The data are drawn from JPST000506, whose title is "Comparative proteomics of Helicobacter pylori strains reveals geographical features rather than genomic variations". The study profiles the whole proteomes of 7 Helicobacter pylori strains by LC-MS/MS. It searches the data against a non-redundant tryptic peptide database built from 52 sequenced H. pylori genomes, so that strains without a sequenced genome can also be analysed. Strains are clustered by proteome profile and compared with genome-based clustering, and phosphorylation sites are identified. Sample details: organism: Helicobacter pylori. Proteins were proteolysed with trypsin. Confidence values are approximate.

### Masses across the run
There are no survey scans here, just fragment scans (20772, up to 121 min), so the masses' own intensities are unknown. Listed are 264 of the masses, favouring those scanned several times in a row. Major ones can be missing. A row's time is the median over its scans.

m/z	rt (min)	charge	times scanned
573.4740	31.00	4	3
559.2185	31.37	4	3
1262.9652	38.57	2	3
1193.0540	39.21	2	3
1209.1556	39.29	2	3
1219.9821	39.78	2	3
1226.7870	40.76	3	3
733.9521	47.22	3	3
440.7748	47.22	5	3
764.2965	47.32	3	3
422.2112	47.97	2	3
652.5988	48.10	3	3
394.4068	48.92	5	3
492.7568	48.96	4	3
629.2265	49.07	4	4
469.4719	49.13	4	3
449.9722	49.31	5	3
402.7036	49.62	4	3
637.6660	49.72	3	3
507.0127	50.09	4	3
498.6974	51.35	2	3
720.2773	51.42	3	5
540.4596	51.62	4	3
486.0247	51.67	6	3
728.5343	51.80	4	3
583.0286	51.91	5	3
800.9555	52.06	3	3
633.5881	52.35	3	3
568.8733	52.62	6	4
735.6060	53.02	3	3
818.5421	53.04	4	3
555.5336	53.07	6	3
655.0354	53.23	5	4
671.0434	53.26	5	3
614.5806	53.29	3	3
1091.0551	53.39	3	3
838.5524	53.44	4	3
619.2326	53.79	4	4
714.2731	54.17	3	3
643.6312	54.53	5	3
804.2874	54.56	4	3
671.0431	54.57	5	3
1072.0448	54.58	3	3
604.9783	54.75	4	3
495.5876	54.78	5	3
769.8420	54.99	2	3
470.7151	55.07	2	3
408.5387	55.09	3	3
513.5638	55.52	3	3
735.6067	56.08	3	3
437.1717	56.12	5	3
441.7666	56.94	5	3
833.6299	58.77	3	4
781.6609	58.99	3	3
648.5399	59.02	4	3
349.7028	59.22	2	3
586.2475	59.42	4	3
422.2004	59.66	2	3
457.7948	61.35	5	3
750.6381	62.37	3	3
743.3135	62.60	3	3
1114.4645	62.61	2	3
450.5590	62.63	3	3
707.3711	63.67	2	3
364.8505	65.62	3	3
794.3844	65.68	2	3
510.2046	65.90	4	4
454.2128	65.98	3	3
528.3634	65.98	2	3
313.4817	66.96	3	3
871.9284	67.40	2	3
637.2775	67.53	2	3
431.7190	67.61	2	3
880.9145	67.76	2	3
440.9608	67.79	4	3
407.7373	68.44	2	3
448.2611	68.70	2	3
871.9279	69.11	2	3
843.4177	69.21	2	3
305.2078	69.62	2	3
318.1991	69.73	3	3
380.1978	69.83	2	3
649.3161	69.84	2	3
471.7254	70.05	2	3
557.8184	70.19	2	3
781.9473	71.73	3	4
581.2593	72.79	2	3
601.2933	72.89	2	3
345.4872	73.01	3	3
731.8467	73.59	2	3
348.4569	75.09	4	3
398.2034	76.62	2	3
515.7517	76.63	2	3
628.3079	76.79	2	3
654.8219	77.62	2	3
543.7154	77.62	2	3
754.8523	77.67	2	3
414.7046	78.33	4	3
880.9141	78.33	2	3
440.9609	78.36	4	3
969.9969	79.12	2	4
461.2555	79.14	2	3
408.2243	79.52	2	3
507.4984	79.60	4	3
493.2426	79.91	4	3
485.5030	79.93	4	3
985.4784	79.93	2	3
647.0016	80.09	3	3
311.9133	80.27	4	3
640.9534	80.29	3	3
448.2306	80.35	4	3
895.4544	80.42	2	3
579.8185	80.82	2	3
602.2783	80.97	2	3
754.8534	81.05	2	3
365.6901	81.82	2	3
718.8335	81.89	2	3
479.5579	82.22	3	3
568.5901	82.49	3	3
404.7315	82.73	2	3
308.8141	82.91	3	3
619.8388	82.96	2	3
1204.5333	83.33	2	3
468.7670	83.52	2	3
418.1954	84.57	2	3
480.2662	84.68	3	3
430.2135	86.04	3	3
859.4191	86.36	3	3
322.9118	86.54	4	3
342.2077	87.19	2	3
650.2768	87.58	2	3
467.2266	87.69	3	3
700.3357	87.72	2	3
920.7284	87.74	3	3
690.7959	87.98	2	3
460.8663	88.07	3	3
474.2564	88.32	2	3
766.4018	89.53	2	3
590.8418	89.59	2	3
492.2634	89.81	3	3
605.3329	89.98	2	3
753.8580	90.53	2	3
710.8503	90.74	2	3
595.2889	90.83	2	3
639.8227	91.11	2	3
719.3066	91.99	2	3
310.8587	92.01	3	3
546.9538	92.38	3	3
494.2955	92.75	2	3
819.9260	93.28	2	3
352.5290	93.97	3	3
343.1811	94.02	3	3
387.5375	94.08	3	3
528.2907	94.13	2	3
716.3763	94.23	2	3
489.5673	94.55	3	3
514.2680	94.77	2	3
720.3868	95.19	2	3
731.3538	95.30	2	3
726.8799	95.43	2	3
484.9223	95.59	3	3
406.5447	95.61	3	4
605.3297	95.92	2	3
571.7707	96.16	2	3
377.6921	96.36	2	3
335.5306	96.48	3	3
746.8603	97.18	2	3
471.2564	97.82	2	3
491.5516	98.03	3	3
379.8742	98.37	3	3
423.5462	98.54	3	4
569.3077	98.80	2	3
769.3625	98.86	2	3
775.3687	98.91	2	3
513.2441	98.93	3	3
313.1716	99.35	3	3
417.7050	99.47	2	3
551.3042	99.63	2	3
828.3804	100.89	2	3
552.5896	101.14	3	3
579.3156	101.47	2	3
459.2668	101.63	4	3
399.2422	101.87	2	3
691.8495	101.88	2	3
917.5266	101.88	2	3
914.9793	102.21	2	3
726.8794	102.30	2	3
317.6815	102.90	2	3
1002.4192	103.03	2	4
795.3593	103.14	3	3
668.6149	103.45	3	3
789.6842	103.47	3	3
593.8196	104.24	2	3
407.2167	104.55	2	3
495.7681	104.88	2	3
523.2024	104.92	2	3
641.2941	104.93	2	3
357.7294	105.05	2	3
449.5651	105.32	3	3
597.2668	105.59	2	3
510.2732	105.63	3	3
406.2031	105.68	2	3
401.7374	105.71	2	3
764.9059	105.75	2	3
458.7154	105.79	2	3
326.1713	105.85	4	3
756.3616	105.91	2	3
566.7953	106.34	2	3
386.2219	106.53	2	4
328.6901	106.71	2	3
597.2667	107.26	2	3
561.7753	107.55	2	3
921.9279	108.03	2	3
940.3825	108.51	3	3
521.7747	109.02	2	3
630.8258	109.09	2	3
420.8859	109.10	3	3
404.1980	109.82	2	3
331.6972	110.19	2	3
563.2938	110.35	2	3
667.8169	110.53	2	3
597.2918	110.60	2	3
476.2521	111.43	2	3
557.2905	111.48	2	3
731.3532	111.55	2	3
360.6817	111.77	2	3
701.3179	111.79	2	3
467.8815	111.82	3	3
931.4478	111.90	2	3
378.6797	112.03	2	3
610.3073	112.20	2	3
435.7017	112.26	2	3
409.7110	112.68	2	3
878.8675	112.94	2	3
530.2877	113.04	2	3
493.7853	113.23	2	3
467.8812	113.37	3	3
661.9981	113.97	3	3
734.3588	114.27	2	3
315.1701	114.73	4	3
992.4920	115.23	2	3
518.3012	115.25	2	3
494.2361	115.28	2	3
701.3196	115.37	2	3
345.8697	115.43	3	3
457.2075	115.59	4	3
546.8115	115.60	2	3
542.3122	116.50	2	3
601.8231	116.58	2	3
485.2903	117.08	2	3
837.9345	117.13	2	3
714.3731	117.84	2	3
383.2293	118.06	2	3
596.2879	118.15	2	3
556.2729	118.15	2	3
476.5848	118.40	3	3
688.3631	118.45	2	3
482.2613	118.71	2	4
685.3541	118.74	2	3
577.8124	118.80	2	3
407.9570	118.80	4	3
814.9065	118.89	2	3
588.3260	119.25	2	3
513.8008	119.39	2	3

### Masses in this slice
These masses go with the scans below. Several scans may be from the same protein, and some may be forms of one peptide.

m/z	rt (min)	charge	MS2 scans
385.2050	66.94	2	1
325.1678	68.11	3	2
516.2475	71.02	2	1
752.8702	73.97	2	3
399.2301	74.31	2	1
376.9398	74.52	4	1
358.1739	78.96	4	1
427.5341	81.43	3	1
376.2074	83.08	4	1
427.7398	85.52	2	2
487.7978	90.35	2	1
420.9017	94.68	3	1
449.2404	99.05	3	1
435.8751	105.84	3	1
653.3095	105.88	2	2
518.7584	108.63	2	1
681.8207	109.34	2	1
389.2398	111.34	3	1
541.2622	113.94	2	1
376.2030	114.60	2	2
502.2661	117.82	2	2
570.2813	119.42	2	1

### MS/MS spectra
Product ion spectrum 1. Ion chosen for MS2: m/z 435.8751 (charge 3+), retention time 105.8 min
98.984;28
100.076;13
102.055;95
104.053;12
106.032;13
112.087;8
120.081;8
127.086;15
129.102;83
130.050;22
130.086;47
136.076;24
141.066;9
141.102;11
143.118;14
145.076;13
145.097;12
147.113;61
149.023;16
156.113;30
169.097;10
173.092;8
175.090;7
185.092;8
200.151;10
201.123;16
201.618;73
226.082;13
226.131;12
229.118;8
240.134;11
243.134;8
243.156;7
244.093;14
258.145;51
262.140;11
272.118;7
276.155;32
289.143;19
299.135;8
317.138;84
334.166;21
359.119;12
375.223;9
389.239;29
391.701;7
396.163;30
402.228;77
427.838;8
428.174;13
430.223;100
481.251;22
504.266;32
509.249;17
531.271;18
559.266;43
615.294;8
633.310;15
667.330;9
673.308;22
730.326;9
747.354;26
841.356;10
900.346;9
Hits:
- RC[Carbamidomethyl]IENEDIEK	99%
Identified fragments: 147.113 -> y_1, 276.155 -> y_2, 389.239 -> y_3, 504.266 -> y_4, 633.310 -> y_5, 747.354 -> y_6, 317.138 -> b_2, 430.223 -> b_3, 559.266 -> b_4, 673.308 -> b_5, 129.102 -> y_1-H2O, 130.086 -> y_1-NH3, 258.145 -> y_2-H2O, 615.294 -> y_5-H2O, 730.326 -> y_6-NH3, 900.346 -> b_7-NH3, 289.143 -> a_2, 402.228 -> a_3, 531.271 -> a_4, 201.123 -> internal DI-CO, 226.082 -> internal EN-H2O, 229.118 -> internal DI, 243.134 -> internal IE, 244.093 -> internal EN, 359.119 -> internal NED, 102.055 -> imm. E, 112.087 -> imm. R-NH3

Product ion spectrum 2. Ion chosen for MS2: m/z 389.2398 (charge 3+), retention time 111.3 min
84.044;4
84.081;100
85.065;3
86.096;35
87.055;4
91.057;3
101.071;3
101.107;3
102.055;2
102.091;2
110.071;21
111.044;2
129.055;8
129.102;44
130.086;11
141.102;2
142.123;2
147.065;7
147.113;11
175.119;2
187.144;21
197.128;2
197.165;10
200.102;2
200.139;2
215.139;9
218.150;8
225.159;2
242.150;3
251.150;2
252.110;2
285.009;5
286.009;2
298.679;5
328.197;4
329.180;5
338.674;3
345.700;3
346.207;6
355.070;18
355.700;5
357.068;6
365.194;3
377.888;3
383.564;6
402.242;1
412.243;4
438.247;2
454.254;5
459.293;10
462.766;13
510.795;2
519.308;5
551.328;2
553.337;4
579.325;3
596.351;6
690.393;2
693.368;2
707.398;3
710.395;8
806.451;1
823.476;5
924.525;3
Hits:
- KITLNHLQAK	99%
Identified fragments: 147.113 -> y_1, 218.150 -> y_2, 346.207 -> y_3, 459.293 -> y_4, 596.351 -> y_5, 298.679 -> y_5++, 710.395 -> y_6, 355.700 -> y_6++, 823.476 -> y_7, 412.243 -> y_7++, 924.525 -> y_8, 462.766 -> y_8++, 519.308 -> y_9++, 129.102 -> y_1-H2O, 130.086 -> y_1-NH3, 200.139 -> y_2-H2O, 328.197 -> y_3-H2O, 329.180 -> y_3-NH3, 579.325 -> y_5-NH3, 693.368 -> y_6-NH3, 806.451 -> y_7-NH3, 454.254 -> y_8-NH3++, 510.795 -> y_9-NH3++, 225.159 -> b_2-NH3, 553.337 -> b_5-NH3, 690.393 -> b_6-NH3, 345.700 -> b_6-NH3++, 402.242 -> b_7-NH3++, 101.107 -> a_1, 383.564 -> parent-NH3+++, 187.144 -> internal IT-CO, 197.128 -> internal IT-H2O, 200.102 -> internal QA, 215.139 -> internal IT, 242.150 -> internal LQ, 251.150 -> internal HL, 252.110 -> internal NH, 365.194 -> internal LNH, 84.044 -> imm. Q-NH3, 84.081 -> imm. K-NH3, 86.096 -> imm. L/I, 87.055 -> imm. N, 101.071 -> imm. Q, 110.071 -> imm. H

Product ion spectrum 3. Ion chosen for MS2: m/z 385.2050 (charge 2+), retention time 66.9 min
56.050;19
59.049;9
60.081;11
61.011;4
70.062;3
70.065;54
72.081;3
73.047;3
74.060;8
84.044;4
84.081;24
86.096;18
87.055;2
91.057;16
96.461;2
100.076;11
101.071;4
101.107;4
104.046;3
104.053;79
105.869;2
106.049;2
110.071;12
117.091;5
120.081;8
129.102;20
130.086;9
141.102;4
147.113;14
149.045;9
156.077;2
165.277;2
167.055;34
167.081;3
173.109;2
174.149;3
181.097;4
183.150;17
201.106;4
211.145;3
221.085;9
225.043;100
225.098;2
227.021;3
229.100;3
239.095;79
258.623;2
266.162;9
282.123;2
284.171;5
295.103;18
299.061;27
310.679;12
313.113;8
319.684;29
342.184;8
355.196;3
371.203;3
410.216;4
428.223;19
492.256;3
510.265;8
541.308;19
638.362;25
Hits:
- MPLGSHK	99%
Identified fragments: 147.113 -> y_1, 284.171 -> y_2, 371.203 -> y_3, 428.223 -> y_4, 541.308 -> y_5, 638.362 -> y_6, 319.684 -> y_6++, 229.100 -> b_2, 342.184 -> b_3, 129.102 -> y_1-H2O, 130.086 -> y_1-NH3, 266.162 -> y_2-H2O, 410.216 -> y_4-H2O, 310.679 -> y_6-H2O++, 201.106 -> a_2, 355.196 -> internal PLGS, 492.256 -> internal PLGSH, 70.065 -> imm. P, 84.081 -> imm. K-NH3, 86.096 -> imm. L/I, 101.107 -> imm. K, 104.053 -> imm. M, 110.071 -> imm. H

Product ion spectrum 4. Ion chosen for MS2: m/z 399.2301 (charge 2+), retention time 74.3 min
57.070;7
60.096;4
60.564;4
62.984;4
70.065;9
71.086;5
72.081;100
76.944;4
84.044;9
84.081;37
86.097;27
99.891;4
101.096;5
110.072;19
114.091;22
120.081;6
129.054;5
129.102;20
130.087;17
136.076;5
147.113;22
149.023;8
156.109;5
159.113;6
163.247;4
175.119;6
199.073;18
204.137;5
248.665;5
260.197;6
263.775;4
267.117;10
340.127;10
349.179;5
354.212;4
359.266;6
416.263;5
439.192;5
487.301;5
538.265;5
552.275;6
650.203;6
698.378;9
Hits:
- VSDHVLK	85%
- none of these	15%
Identified fragments: 147.113 -> y_1, 260.197 -> y_2, 359.266 -> y_3, 248.665 -> y_4++, 698.378 -> y_6, 439.192 -> b_4, 538.265 -> b_5, 129.102 -> y_1-H2O, 130.087 -> y_1-NH3, 159.113 -> a_2, 340.127 -> internal SDH, 72.081 -> imm. V, 84.081 -> imm. K-NH3, 86.097 -> imm. L/I, 110.072 -> imm. H

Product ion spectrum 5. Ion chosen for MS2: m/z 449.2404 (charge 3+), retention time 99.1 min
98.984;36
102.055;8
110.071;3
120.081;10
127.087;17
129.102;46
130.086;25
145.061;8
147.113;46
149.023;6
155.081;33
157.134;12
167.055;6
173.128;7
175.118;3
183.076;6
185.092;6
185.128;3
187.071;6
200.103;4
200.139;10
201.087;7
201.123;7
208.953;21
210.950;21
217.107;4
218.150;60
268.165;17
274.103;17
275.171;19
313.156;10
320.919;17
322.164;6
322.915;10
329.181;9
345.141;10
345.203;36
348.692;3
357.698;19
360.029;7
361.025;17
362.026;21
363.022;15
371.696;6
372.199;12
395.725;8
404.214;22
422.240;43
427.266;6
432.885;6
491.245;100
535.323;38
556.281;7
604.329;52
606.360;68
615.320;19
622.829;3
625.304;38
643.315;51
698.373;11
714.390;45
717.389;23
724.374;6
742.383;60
Hits:
- TNRPSSVISGEAK	99%
Identified fragments: 147.113 -> y_1, 218.150 -> y_2, 404.214 -> y_4, 491.245 -> y_5, 604.329 -> y_6, 622.829 -> y_12++, 372.199 -> b_3, 556.281 -> b_5, 643.315 -> b_6, 322.164 -> b_6++, 742.383 -> b_7, 371.696 -> b_7++, 129.102 -> y_1-H2O, 130.086 -> y_1-NH3, 200.139 -> y_2-H2O, 201.123 -> y_2-NH3, 329.181 -> y_3-H2O, 625.304 -> b_6-H2O, 313.156 -> b_6-H2O++, 724.374 -> b_7-H2O, 615.320 -> a_6, 714.390 -> a_7, 145.061 -> internal SG, 183.076 -> internal EA-H2O, 185.092 -> internal PS, 187.071 -> internal GE, 201.087 -> internal EA, 274.103 -> internal SGE, 345.141 -> internal SGEA, 102.055 -> imm. E

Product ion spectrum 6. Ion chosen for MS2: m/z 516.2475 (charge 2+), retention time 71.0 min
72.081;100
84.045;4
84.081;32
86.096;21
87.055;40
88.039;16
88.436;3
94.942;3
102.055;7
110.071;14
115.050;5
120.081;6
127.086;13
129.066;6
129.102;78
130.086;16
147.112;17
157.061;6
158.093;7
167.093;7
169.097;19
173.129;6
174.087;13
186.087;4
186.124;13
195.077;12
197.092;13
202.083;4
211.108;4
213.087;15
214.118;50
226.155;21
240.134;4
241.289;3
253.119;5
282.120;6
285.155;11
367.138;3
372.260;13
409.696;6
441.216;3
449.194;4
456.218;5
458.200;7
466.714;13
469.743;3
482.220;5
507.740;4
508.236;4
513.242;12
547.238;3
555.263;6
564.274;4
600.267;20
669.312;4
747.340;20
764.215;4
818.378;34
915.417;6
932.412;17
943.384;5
Hits:
- VNAFSH[Carbamidomethyl]GDK	60%
- VNAFSHGD[Carbamidomethyl]K	10%
- none of these	30%
These differ only in where the modification sits.
Identified fragments (first sequence): 147.112 -> y_1, 513.242 -> y_4, 600.267 -> y_5, 747.340 -> y_6, 818.378 -> y_7, 409.696 -> y_7++, 932.412 -> y_8, 466.714 -> y_8++, 214.118 -> b_2, 285.155 -> b_3, 129.102 -> y_1-H2O, 130.086 -> y_1-NH3, 458.200 -> y_8-NH3++, 197.092 -> b_2-NH3, 186.124 -> a_2, 507.740 -> parent-NH3++, 158.093 -> internal NA-CO, 186.087 -> internal NA, 282.120 -> internal SH[Carbamidomethyl], 367.138 -> internal H[Carbamidomethyl]GD, 72.081 -> imm. V, 84.081 -> imm. K-NH3, 87.055 -> imm. N, 88.039 -> imm. D, 110.071 -> imm. H, 120.081 -> imm. F

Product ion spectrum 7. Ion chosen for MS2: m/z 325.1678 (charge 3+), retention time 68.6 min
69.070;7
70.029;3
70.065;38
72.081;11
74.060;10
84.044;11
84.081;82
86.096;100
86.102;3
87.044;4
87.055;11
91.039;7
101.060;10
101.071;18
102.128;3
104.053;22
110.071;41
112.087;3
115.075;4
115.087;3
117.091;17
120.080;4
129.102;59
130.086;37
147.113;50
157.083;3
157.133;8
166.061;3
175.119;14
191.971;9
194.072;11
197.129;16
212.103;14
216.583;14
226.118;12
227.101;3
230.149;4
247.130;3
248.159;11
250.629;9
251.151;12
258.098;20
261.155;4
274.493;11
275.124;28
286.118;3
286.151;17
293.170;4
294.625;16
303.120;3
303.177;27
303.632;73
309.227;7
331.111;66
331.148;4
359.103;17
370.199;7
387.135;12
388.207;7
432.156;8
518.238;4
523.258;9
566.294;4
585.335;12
Hits: unassigned

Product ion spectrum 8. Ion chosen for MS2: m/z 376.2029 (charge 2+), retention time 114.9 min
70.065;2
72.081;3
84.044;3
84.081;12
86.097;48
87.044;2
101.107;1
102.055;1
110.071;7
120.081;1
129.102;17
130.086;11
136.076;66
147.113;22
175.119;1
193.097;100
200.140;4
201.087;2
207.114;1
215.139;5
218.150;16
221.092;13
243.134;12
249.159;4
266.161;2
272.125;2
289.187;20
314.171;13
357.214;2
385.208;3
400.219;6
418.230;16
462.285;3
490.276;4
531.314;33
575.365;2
Hits:
- GYLEAAK	99%
Identified fragments: 147.113 -> y_1, 218.150 -> y_2, 289.187 -> y_3, 418.230 -> y_4, 531.314 -> y_5, 266.161 -> y_5++, 221.092 -> b_2, 129.102 -> y_1-H2O, 130.086 -> y_1-NH3, 200.140 -> y_2-H2O, 400.219 -> y_4-H2O, 193.097 -> a_2, 201.087 -> internal EA, 215.139 -> internal LE-CO, 243.134 -> internal LE, 272.125 -> internal EAA, 314.171 -> internal LEA, 385.208 -> internal LEAA, 84.044 -> imm. E-H2O, 84.081 -> imm. K-NH3, 86.097 -> imm. L/I, 101.107 -> imm. K, 102.055 -> imm. E, 136.076 -> imm. Y

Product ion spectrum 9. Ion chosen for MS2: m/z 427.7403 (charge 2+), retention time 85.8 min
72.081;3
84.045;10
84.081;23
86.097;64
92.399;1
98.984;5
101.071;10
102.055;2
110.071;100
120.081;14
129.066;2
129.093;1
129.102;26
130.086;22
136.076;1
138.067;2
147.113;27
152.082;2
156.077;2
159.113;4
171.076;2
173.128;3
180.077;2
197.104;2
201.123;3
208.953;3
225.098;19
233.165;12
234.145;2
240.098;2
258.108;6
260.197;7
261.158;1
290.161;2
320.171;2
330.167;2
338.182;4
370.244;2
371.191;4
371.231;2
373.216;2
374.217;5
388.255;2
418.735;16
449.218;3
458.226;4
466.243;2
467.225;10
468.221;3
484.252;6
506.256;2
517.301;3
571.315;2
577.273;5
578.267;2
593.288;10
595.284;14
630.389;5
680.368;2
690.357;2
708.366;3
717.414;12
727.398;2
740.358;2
Hits:
- HSLEQIK	90%
- HSIEQLK	5%
The I/L forms fit the peaks equally well.
Identified fragments (first sequence): 147.113 -> y_1, 260.197 -> y_2, 388.255 -> y_3, 517.301 -> y_4, 717.414 -> y_6, 225.098 -> b_2, 338.182 -> b_3, 467.225 -> b_4, 595.284 -> b_5, 708.366 -> b_6, 129.102 -> y_1-H2O, 130.086 -> y_1-NH3, 370.244 -> y_3-H2O, 371.231 -> y_3-NH3, 320.171 -> b_3-H2O, 449.218 -> b_4-H2O, 577.273 -> b_5-H2O, 690.357 -> b_6-H2O, 197.104 -> a_2, 680.368 -> a_6, 418.735 -> parent-H2O++, 173.128 -> internal SL-CO, 201.123 -> internal SL, 240.098 -> internal EQ-H2O, 258.108 -> internal EQ, 330.167 -> internal SLE, 371.191 -> internal LEQ, 458.226 -> internal SLEQ, 84.045 -> imm. E-H2O, 84.081 -> imm. K-NH3, 86.097 -> imm. L/I, 101.071 -> imm. Q, 102.055 -> imm. E, 110.071 -> imm. H

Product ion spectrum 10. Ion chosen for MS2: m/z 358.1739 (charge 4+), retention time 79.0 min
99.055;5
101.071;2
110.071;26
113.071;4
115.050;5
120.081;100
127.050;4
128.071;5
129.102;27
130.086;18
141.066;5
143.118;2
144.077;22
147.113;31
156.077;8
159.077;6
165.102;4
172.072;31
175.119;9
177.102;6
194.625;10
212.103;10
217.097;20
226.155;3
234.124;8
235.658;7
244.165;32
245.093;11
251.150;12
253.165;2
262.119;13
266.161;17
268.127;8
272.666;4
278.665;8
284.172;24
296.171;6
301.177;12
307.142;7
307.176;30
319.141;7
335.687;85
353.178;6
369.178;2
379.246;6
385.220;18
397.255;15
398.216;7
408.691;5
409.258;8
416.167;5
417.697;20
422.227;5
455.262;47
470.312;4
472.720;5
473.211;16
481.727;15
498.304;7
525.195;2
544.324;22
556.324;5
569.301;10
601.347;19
Hits: no reliable match

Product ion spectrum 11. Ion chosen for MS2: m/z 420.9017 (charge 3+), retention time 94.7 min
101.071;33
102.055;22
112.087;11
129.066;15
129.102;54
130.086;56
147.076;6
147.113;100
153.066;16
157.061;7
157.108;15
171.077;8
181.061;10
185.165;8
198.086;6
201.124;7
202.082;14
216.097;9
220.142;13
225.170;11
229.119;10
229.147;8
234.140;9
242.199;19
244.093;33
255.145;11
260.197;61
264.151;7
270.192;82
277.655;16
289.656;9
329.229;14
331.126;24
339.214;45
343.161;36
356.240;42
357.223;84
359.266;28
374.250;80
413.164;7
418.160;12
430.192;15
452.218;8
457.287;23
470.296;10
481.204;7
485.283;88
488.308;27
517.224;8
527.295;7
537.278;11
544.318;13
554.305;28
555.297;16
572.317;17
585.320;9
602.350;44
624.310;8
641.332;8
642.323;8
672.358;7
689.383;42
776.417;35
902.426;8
Hits:
- RLSQSSNEVIK	98%
Identified fragments: 147.113 -> y_1, 260.197 -> y_2, 359.266 -> y_3, 488.308 -> y_4, 602.350 -> y_5, 689.383 -> y_6, 776.417 -> y_7, 270.192 -> b_2, 357.223 -> b_3, 485.283 -> b_4, 572.317 -> b_5, 902.426 -> b_8, 129.102 -> y_1-H2O, 130.086 -> y_1-NH3, 470.296 -> y_4-H2O, 585.320 -> y_5-NH3, 672.358 -> y_6-NH3, 339.214 -> b_3-H2O, 234.140 -> b_4-H2O++, 554.305 -> b_5-H2O, 277.655 -> b_5-H2O++, 641.332 -> b_6-H2O, 642.323 -> b_6-NH3, 242.199 -> a_2, 329.229 -> a_3, 457.287 -> a_4, 544.318 -> a_5, 198.086 -> internal SQ-H2O, 201.124 -> internal LS, 202.082 -> internal SN, 216.097 -> internal SQ, 229.119 -> internal EV, 244.093 -> internal NE, 331.126 -> internal SNE, 343.161 -> internal NEV, 418.160 -> internal SSNE, 430.192 -> internal SNEV, 101.071 -> imm. Q, 102.055 -> imm. E, 112.087 -> imm. R-NH3

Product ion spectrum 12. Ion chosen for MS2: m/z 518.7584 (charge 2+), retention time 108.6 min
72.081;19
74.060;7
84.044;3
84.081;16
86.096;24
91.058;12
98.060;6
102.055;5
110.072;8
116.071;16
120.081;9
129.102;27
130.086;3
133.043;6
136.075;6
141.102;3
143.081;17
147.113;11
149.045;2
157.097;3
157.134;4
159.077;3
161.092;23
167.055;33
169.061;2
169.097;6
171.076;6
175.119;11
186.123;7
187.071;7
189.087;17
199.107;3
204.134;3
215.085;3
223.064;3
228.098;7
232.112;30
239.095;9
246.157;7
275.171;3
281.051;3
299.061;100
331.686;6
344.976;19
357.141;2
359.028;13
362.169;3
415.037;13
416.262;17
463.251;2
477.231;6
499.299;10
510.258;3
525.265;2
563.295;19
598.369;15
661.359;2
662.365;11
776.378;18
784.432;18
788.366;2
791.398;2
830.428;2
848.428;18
Hits:
- STGEVM[Oxidation]GIAR	99%
Identified fragments: 175.119 -> y_1, 246.157 -> y_2, 416.262 -> y_4, 563.295 -> y_5, 662.365 -> y_6, 331.686 -> y_6++, 848.428 -> y_8, 189.087 -> b_2, 499.299 -> y_5-CH4SO, 598.369 -> y_6-CH4SO, 784.432 -> y_8-CH4SO, 171.076 -> b_2-H2O, 228.098 -> b_3-H2O, 357.141 -> b_4-H2O, 161.092 -> a_2, 72.081 -> imm. V, 74.060 -> imm. T, 84.044 -> imm. E-H2O, 86.096 -> imm. L/I, 102.055 -> imm. E

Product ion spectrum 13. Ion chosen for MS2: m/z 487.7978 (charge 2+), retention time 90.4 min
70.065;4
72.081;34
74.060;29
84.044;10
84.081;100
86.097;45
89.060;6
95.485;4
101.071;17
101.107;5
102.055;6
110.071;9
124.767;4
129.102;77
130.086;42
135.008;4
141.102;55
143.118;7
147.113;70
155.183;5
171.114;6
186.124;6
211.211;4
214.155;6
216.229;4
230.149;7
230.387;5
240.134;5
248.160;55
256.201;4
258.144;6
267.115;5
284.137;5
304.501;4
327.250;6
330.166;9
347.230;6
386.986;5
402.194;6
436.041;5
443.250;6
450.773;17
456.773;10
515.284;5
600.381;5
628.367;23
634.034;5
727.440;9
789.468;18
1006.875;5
Hits:
- [Carbamidomethyl]-KSEILVTK	55%
- K[Carbamidomethyl]SEILVTK	35%
These differ only in where the modification sits.
Identified fragments (first sequence): 147.113 -> y_1, 248.160 -> y_2, 347.230 -> y_3, 789.468 -> y_7, 186.124 -> b_1, 402.194 -> b_3, 515.284 -> b_4, 258.144 -> b_4++, 628.367 -> b_5, 727.440 -> b_6, 129.102 -> y_1-H2O, 130.086 -> y_1-NH3, 230.149 -> y_2-H2O, 330.166 -> internal SEI, 443.250 -> internal SEIL, 72.081 -> imm. V, 74.060 -> imm. T, 84.044 -> imm. E-H2O, 84.081 -> imm. K-NH3, 86.097 -> imm. L/I, 101.107 -> imm. K, 102.055 -> imm. E

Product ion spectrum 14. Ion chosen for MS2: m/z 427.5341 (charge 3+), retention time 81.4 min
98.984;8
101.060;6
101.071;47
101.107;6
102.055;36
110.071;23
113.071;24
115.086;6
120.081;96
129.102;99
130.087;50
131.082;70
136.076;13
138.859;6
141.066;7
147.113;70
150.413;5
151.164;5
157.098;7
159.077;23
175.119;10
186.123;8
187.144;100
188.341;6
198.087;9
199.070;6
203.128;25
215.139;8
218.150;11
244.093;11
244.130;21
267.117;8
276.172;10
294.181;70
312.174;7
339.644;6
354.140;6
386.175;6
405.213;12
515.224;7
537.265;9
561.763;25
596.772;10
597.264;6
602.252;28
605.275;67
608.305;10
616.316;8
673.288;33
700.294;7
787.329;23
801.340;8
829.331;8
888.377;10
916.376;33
Hits:
- ASERNDANEFK	99%
Identified fragments: 147.113 -> y_1, 294.181 -> y_2, 537.265 -> y_4, 608.305 -> y_5, 561.763 -> y_9++, 605.275 -> y_10++, 159.077 -> b_2, 673.288 -> b_6, 129.102 -> y_1-H2O, 130.087 -> y_1-NH3, 276.172 -> y_2-H2O, 405.213 -> y_3-H2O, 596.772 -> y_10-NH3++, 141.066 -> b_2-H2O, 131.082 -> a_2, 244.093 -> internal NE, 386.175 -> internal RND, 515.224 -> internal ERND, 101.107 -> imm. K, 102.055 -> imm. E, 120.081 -> imm. F

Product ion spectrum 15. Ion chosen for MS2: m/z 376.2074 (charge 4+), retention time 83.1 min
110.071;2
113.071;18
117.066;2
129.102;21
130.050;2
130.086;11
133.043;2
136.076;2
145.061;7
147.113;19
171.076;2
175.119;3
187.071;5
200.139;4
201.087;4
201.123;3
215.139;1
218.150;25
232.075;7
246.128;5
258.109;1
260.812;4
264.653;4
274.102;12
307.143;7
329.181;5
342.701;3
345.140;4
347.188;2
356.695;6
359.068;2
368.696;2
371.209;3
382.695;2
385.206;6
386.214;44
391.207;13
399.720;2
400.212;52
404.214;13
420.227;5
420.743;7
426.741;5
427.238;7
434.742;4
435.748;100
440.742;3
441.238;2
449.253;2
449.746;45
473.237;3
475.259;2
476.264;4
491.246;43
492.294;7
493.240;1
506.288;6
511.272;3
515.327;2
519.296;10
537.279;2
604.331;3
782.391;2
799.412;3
Against scan 5, the neutral mass is about 156.10 Da heavier. Shared peaks include that scan's y_1, y_2, y_4, y_5 and y_6. Shifted by that mass, divided by the ion's charge: that scan's b_6 to 799.412 (b_7 here), b_6++ to 400.212 (b_7++ here), b_7++ to 449.746 (b_8++ here).
Hits:
- RTNRPSSVISGEAK	99%
Identified fragments: 147.113 -> y_1, 218.150 -> y_2, 404.214 -> y_4, 491.246 -> y_5, 246.128 -> y_5++, 604.331 -> y_6, 264.653 -> b_4++, 356.695 -> b_6++, 799.412 -> b_7, 400.212 -> b_7++, 449.746 -> b_8++, 506.288 -> b_9++, 129.102 -> y_1-H2O, 130.086 -> y_1-NH3, 200.139 -> y_2-H2O, 201.123 -> y_2-NH3, 329.181 -> y_3-H2O, 473.237 -> y_5-H2O, 511.272 -> b_4-NH3, 782.391 -> b_7-NH3, 391.207 -> b_7-H2O++, 440.742 -> b_8-H2O++, 117.066 -> internal SG-CO, 145.061 -> internal SG, 187.071 -> internal GE, 201.087 -> internal EA, 258.109 -> internal GEA, 274.102 -> internal SGE, 345.140 -> internal SGEA

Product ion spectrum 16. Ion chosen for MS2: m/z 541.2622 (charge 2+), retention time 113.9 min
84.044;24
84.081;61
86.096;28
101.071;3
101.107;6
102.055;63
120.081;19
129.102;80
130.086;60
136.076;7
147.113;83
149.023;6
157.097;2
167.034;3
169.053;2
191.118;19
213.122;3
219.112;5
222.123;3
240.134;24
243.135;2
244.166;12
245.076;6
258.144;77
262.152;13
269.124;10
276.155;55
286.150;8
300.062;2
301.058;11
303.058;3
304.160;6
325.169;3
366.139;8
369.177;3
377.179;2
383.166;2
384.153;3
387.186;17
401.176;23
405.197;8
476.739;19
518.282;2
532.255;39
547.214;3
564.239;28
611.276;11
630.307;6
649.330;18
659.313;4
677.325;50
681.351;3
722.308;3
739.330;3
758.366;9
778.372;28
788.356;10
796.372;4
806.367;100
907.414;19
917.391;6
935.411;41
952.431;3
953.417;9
Hits:
- ERDYLEEK	99%
Identified fragments: 147.113 -> y_1, 276.155 -> y_2, 405.197 -> y_3, 518.282 -> y_4, 681.351 -> y_5, 796.372 -> y_6, 476.739 -> y_7++, 286.150 -> b_2, 401.176 -> b_3, 564.239 -> b_4, 677.325 -> b_5, 806.367 -> b_6, 935.411 -> b_7, 129.102 -> y_1-H2O, 130.086 -> y_1-NH3, 258.144 -> y_2-H2O, 387.186 -> y_3-H2O, 269.124 -> b_2-NH3, 383.166 -> b_3-H2O, 384.153 -> b_3-NH3, 547.214 -> b_4-NH3, 659.313 -> b_5-H2O, 788.356 -> b_6-H2O, 917.391 -> b_7-H2O, 102.055 -> a_1, 649.330 -> a_5, 778.372 -> a_6, 907.414 -> a_7, 532.255 -> parent-H2O++, 243.135 -> internal LE, 84.044 -> imm. E-H2O, 84.081 -> imm. K-NH3, 86.096 -> imm. L/I, 101.107 -> imm. K, 136.076 -> imm. Y

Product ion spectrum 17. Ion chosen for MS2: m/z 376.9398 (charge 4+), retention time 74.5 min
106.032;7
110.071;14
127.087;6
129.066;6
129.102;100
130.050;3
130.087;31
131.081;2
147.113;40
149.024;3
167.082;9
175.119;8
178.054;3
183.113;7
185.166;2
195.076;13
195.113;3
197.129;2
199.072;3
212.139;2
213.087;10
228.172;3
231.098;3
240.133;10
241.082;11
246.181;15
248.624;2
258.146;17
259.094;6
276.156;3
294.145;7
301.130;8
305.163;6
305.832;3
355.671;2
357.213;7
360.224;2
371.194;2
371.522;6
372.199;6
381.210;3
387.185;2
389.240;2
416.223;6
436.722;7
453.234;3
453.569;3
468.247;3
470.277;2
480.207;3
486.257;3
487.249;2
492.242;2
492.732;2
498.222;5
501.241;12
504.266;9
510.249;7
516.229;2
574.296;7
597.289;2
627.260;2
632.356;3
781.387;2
Hits:
- EEVKEEEKEEVK	99%
Identified fragments: 147.113 -> y_1, 246.181 -> y_2, 504.266 -> y_4, 632.356 -> y_5, 381.210 -> y_6++, 510.249 -> y_8++, 574.296 -> y_9++, 416.223 -> y_10+++, 259.094 -> b_2, 486.257 -> b_4, 501.241 -> b_8++, 129.102 -> y_1-H2O, 130.087 -> y_1-NH3, 228.172 -> y_2-H2O, 357.213 -> y_3-H2O, 372.199 -> y_6-H2O++, 436.722 -> y_7-H2O++, 241.082 -> b_2-H2O, 468.247 -> b_4-H2O, 597.289 -> b_5-H2O, 492.242 -> b_8-H2O++, 492.732 -> b_8-NH3++, 231.098 -> a_2, 387.185 -> internal KEE, 516.229 -> internal KEEE

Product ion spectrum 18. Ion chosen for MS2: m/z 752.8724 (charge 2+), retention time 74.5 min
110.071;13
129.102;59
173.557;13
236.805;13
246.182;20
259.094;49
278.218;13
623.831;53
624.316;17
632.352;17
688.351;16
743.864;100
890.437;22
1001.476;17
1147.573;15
The same neutral mass as scan 17, in a different charge state and at about the same time. Shared peaks include scan 17's b_2, y_2 and y_5.
Hits:
- EEVKEEEKEEVK	99%
Identified fragments: 246.182 -> y_2, 632.352 -> y_5, 890.437 -> y_7, 1147.573 -> y_9, 623.831 -> y_10++, 688.351 -> y_11++, 259.094 -> b_2, 1001.476 -> b_8, 129.102 -> y_1-H2O, 743.864 -> parent-H2O++

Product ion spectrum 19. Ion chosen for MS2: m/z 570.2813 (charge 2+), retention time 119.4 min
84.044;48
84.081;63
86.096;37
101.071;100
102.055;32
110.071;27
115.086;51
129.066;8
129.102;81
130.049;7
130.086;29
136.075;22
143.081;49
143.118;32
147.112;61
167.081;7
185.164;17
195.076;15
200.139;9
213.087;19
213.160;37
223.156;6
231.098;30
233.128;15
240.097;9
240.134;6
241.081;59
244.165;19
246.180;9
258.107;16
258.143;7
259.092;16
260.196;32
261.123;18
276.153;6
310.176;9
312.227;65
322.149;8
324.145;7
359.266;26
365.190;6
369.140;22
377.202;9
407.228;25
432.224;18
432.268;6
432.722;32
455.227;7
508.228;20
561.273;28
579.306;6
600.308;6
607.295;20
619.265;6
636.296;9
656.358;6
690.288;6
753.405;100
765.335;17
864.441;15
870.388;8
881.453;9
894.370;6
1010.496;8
Hits:
- EEQPSHWVK	90%
Identified fragments: 147.112 -> y_1, 246.180 -> y_2, 432.268 -> y_3, 656.358 -> y_5, 753.405 -> y_6, 377.202 -> y_6++, 881.453 -> y_7, 1010.496 -> y_8, 259.092 -> b_2, 894.370 -> b_7, 129.102 -> y_1-H2O, 130.086 -> y_1-NH3, 864.441 -> y_7-NH3, 432.224 -> y_7-H2O++, 432.722 -> y_7-NH3++, 241.081 -> b_2-H2O, 369.140 -> b_3-H2O, 690.288 -> b_6-H2O, 102.055 -> a_1, 231.098 -> a_2, 561.273 -> parent-H2O++, 322.149 -> internal PSH, 508.228 -> internal PSHW, 607.295 -> internal PSHWV, 84.044 -> imm. E-H2O, 84.081 -> imm. K-NH3, 101.071 -> imm. Q, 110.071 -> imm. H

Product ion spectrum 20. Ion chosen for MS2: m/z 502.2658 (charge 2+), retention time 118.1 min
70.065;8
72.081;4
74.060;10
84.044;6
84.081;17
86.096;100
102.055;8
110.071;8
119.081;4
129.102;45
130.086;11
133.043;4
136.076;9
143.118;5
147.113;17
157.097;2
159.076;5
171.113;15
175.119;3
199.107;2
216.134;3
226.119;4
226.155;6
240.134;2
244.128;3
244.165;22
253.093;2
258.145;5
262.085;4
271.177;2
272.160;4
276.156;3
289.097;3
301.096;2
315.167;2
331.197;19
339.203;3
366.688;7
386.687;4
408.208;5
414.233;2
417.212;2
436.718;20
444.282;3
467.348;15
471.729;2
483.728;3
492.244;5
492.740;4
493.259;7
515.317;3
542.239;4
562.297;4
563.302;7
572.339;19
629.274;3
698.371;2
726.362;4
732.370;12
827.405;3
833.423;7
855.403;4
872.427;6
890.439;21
Hits:
- IGTC[Carbamidomethyl]GAISPK	99%
Identified fragments: 147.113 -> y_1, 244.165 -> y_2, 331.197 -> y_3, 444.282 -> y_4, 515.317 -> y_5, 572.339 -> y_6, 732.370 -> y_7, 366.688 -> y_7++, 833.423 -> y_8, 417.212 -> y_8++, 890.439 -> y_9, 171.113 -> b_2, 272.160 -> b_3, 129.102 -> y_1-H2O, 130.086 -> y_1-NH3, 226.155 -> y_2-H2O, 408.208 -> y_8-H2O++, 872.427 -> y_9-H2O, 436.718 -> y_9-H2O++, 542.239 -> b_6-H2O, 143.118 -> a_2, 493.259 -> parent-H2O++, 159.076 -> internal GT, 262.085 -> internal TC[Carbamidomethyl], 289.097 -> internal C[Carbamidomethyl]GA, 70.065 -> imm. P, 74.060 -> imm. T, 84.081 -> imm. K-NH3, 86.096 -> imm. L/I, 133.043 -> imm. C(cam)

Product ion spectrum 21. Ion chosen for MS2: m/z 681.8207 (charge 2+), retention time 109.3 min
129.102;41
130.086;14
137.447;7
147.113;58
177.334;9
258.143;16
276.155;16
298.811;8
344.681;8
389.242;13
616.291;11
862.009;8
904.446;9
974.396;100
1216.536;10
Hits:
- [Carbamidomethyl]-RC[Carbamidomethyl]IENEDIEK	35%
- none of these	65%
Identified fragments: 147.113 -> y_1, 276.155 -> y_2, 389.242 -> y_3, 616.291 -> b_4, 974.396 -> b_7, 1216.536 -> b_9, 129.102 -> y_1-H2O, 130.086 -> y_1-NH3, 258.143 -> y_2-H2O

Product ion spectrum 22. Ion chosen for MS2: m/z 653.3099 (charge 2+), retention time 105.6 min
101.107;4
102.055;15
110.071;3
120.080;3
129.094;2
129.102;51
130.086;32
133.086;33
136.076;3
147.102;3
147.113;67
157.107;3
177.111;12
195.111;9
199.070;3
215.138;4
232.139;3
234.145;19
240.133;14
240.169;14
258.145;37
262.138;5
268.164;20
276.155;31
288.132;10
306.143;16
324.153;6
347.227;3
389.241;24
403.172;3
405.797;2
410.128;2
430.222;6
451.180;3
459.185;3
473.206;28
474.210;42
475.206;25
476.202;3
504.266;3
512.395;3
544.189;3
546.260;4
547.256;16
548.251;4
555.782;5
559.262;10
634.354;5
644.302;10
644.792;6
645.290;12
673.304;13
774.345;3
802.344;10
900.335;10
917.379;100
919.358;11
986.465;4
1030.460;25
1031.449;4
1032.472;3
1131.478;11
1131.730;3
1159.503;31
The same neutral mass as scan 1, at another charge and at about the same time. The peaks in common include that scan's b_3, b_4, b_5, y_1, y_2, y_3 and y_4.
Hits:
- RC[Carbamidomethyl]IENEDIEK	99%
Identified fragments: 147.113 -> y_1, 276.155 -> y_2, 389.241 -> y_3, 504.266 -> y_4, 430.222 -> b_3, 559.262 -> b_4, 673.304 -> b_5, 802.344 -> b_6, 917.379 -> b_7, 1030.460 -> b_8, 1159.503 -> b_9, 129.102 -> y_1-H2O, 130.086 -> y_1-NH3, 258.145 -> y_2-H2O, 644.302 -> parent-H2O++, 644.792 -> parent-NH3++, 101.107 -> imm. K, 102.055 -> imm. E

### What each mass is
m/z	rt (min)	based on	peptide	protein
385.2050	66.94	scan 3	MPLGSHK	edd
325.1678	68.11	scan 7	unknown	-
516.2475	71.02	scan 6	VNAFSH[Carbamidomethyl]GDK (uncertain)	a variant or close relative of tlpB, if the peptide is right
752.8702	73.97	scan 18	EEVKEEEKEEVK	Poly E-rich protein (A0A7K1NYI8)
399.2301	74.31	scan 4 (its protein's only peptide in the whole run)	VSDHVLK	Uncharacterized protein (A0A0J8GZC8) (rests on one peptide)
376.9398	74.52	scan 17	EEVKEEEKEEVK	Poly E-rich protein (A0A7K1NYI8)
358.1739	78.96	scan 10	unknown	-
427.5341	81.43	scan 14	ASERNDANEFK	50S ribosomal protein L22 (A0AAE7DU84)
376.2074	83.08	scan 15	RTNRPSSVISGEAK	accD
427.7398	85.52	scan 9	HSLEQIK	edd
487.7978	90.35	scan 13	[Carbamidomethyl]-KSEILVTK (site uncertain)	HP_1445 (or a close relative)
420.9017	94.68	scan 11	RLSQSSNEVIK	50S ribosomal protein L22 (A0AAE7DU84)
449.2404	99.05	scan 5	TNRPSSVISGEAK	accD
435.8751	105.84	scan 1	RC[Carbamidomethyl]IENEDIEK	fliS
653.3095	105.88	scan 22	RC[Carbamidomethyl]IENEDIEK	fliS
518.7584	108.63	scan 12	STGEVM[Oxidation]GIAR	carB
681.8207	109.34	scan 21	[Carbamidomethyl]-RC[Carbamidomethyl]IENEDIEK (only a guess)	fliS, if the peptide is right
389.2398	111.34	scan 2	KITLNHLQAK	panB
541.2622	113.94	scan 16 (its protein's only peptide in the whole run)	ERDYLEEK	Helix-turn-helix domain-containing protein (A0A2T6VHI6) (rests on one peptide)
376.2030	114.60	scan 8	GYLEAAK	tlpB
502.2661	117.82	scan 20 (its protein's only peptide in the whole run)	IGTC[Carbamidomethyl]GAISPK	deoD (rests on one peptide)
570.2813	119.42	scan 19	EEQPSHWVK	accD

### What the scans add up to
- Scans 3 and 9: 2 peptides of Phosphogluconate dehydratase (edd, P56111). These scans cover residues 4-10 and 58-64 of its 608 residues.
- Scans 5, 15 and 19: 3 peptides of Acetyl-coenzyme A carboxylase carboxyl transferase subunit beta (accD, O25604). These scans cover residues 22-30 and 105-118 of its 289 residues.
- Scans 11 and 14: 2 peptides of 50S ribosomal protein L22 (HK440_03265, A0AAE7DU84). These scans cover residues 102-123 of its 218 residues.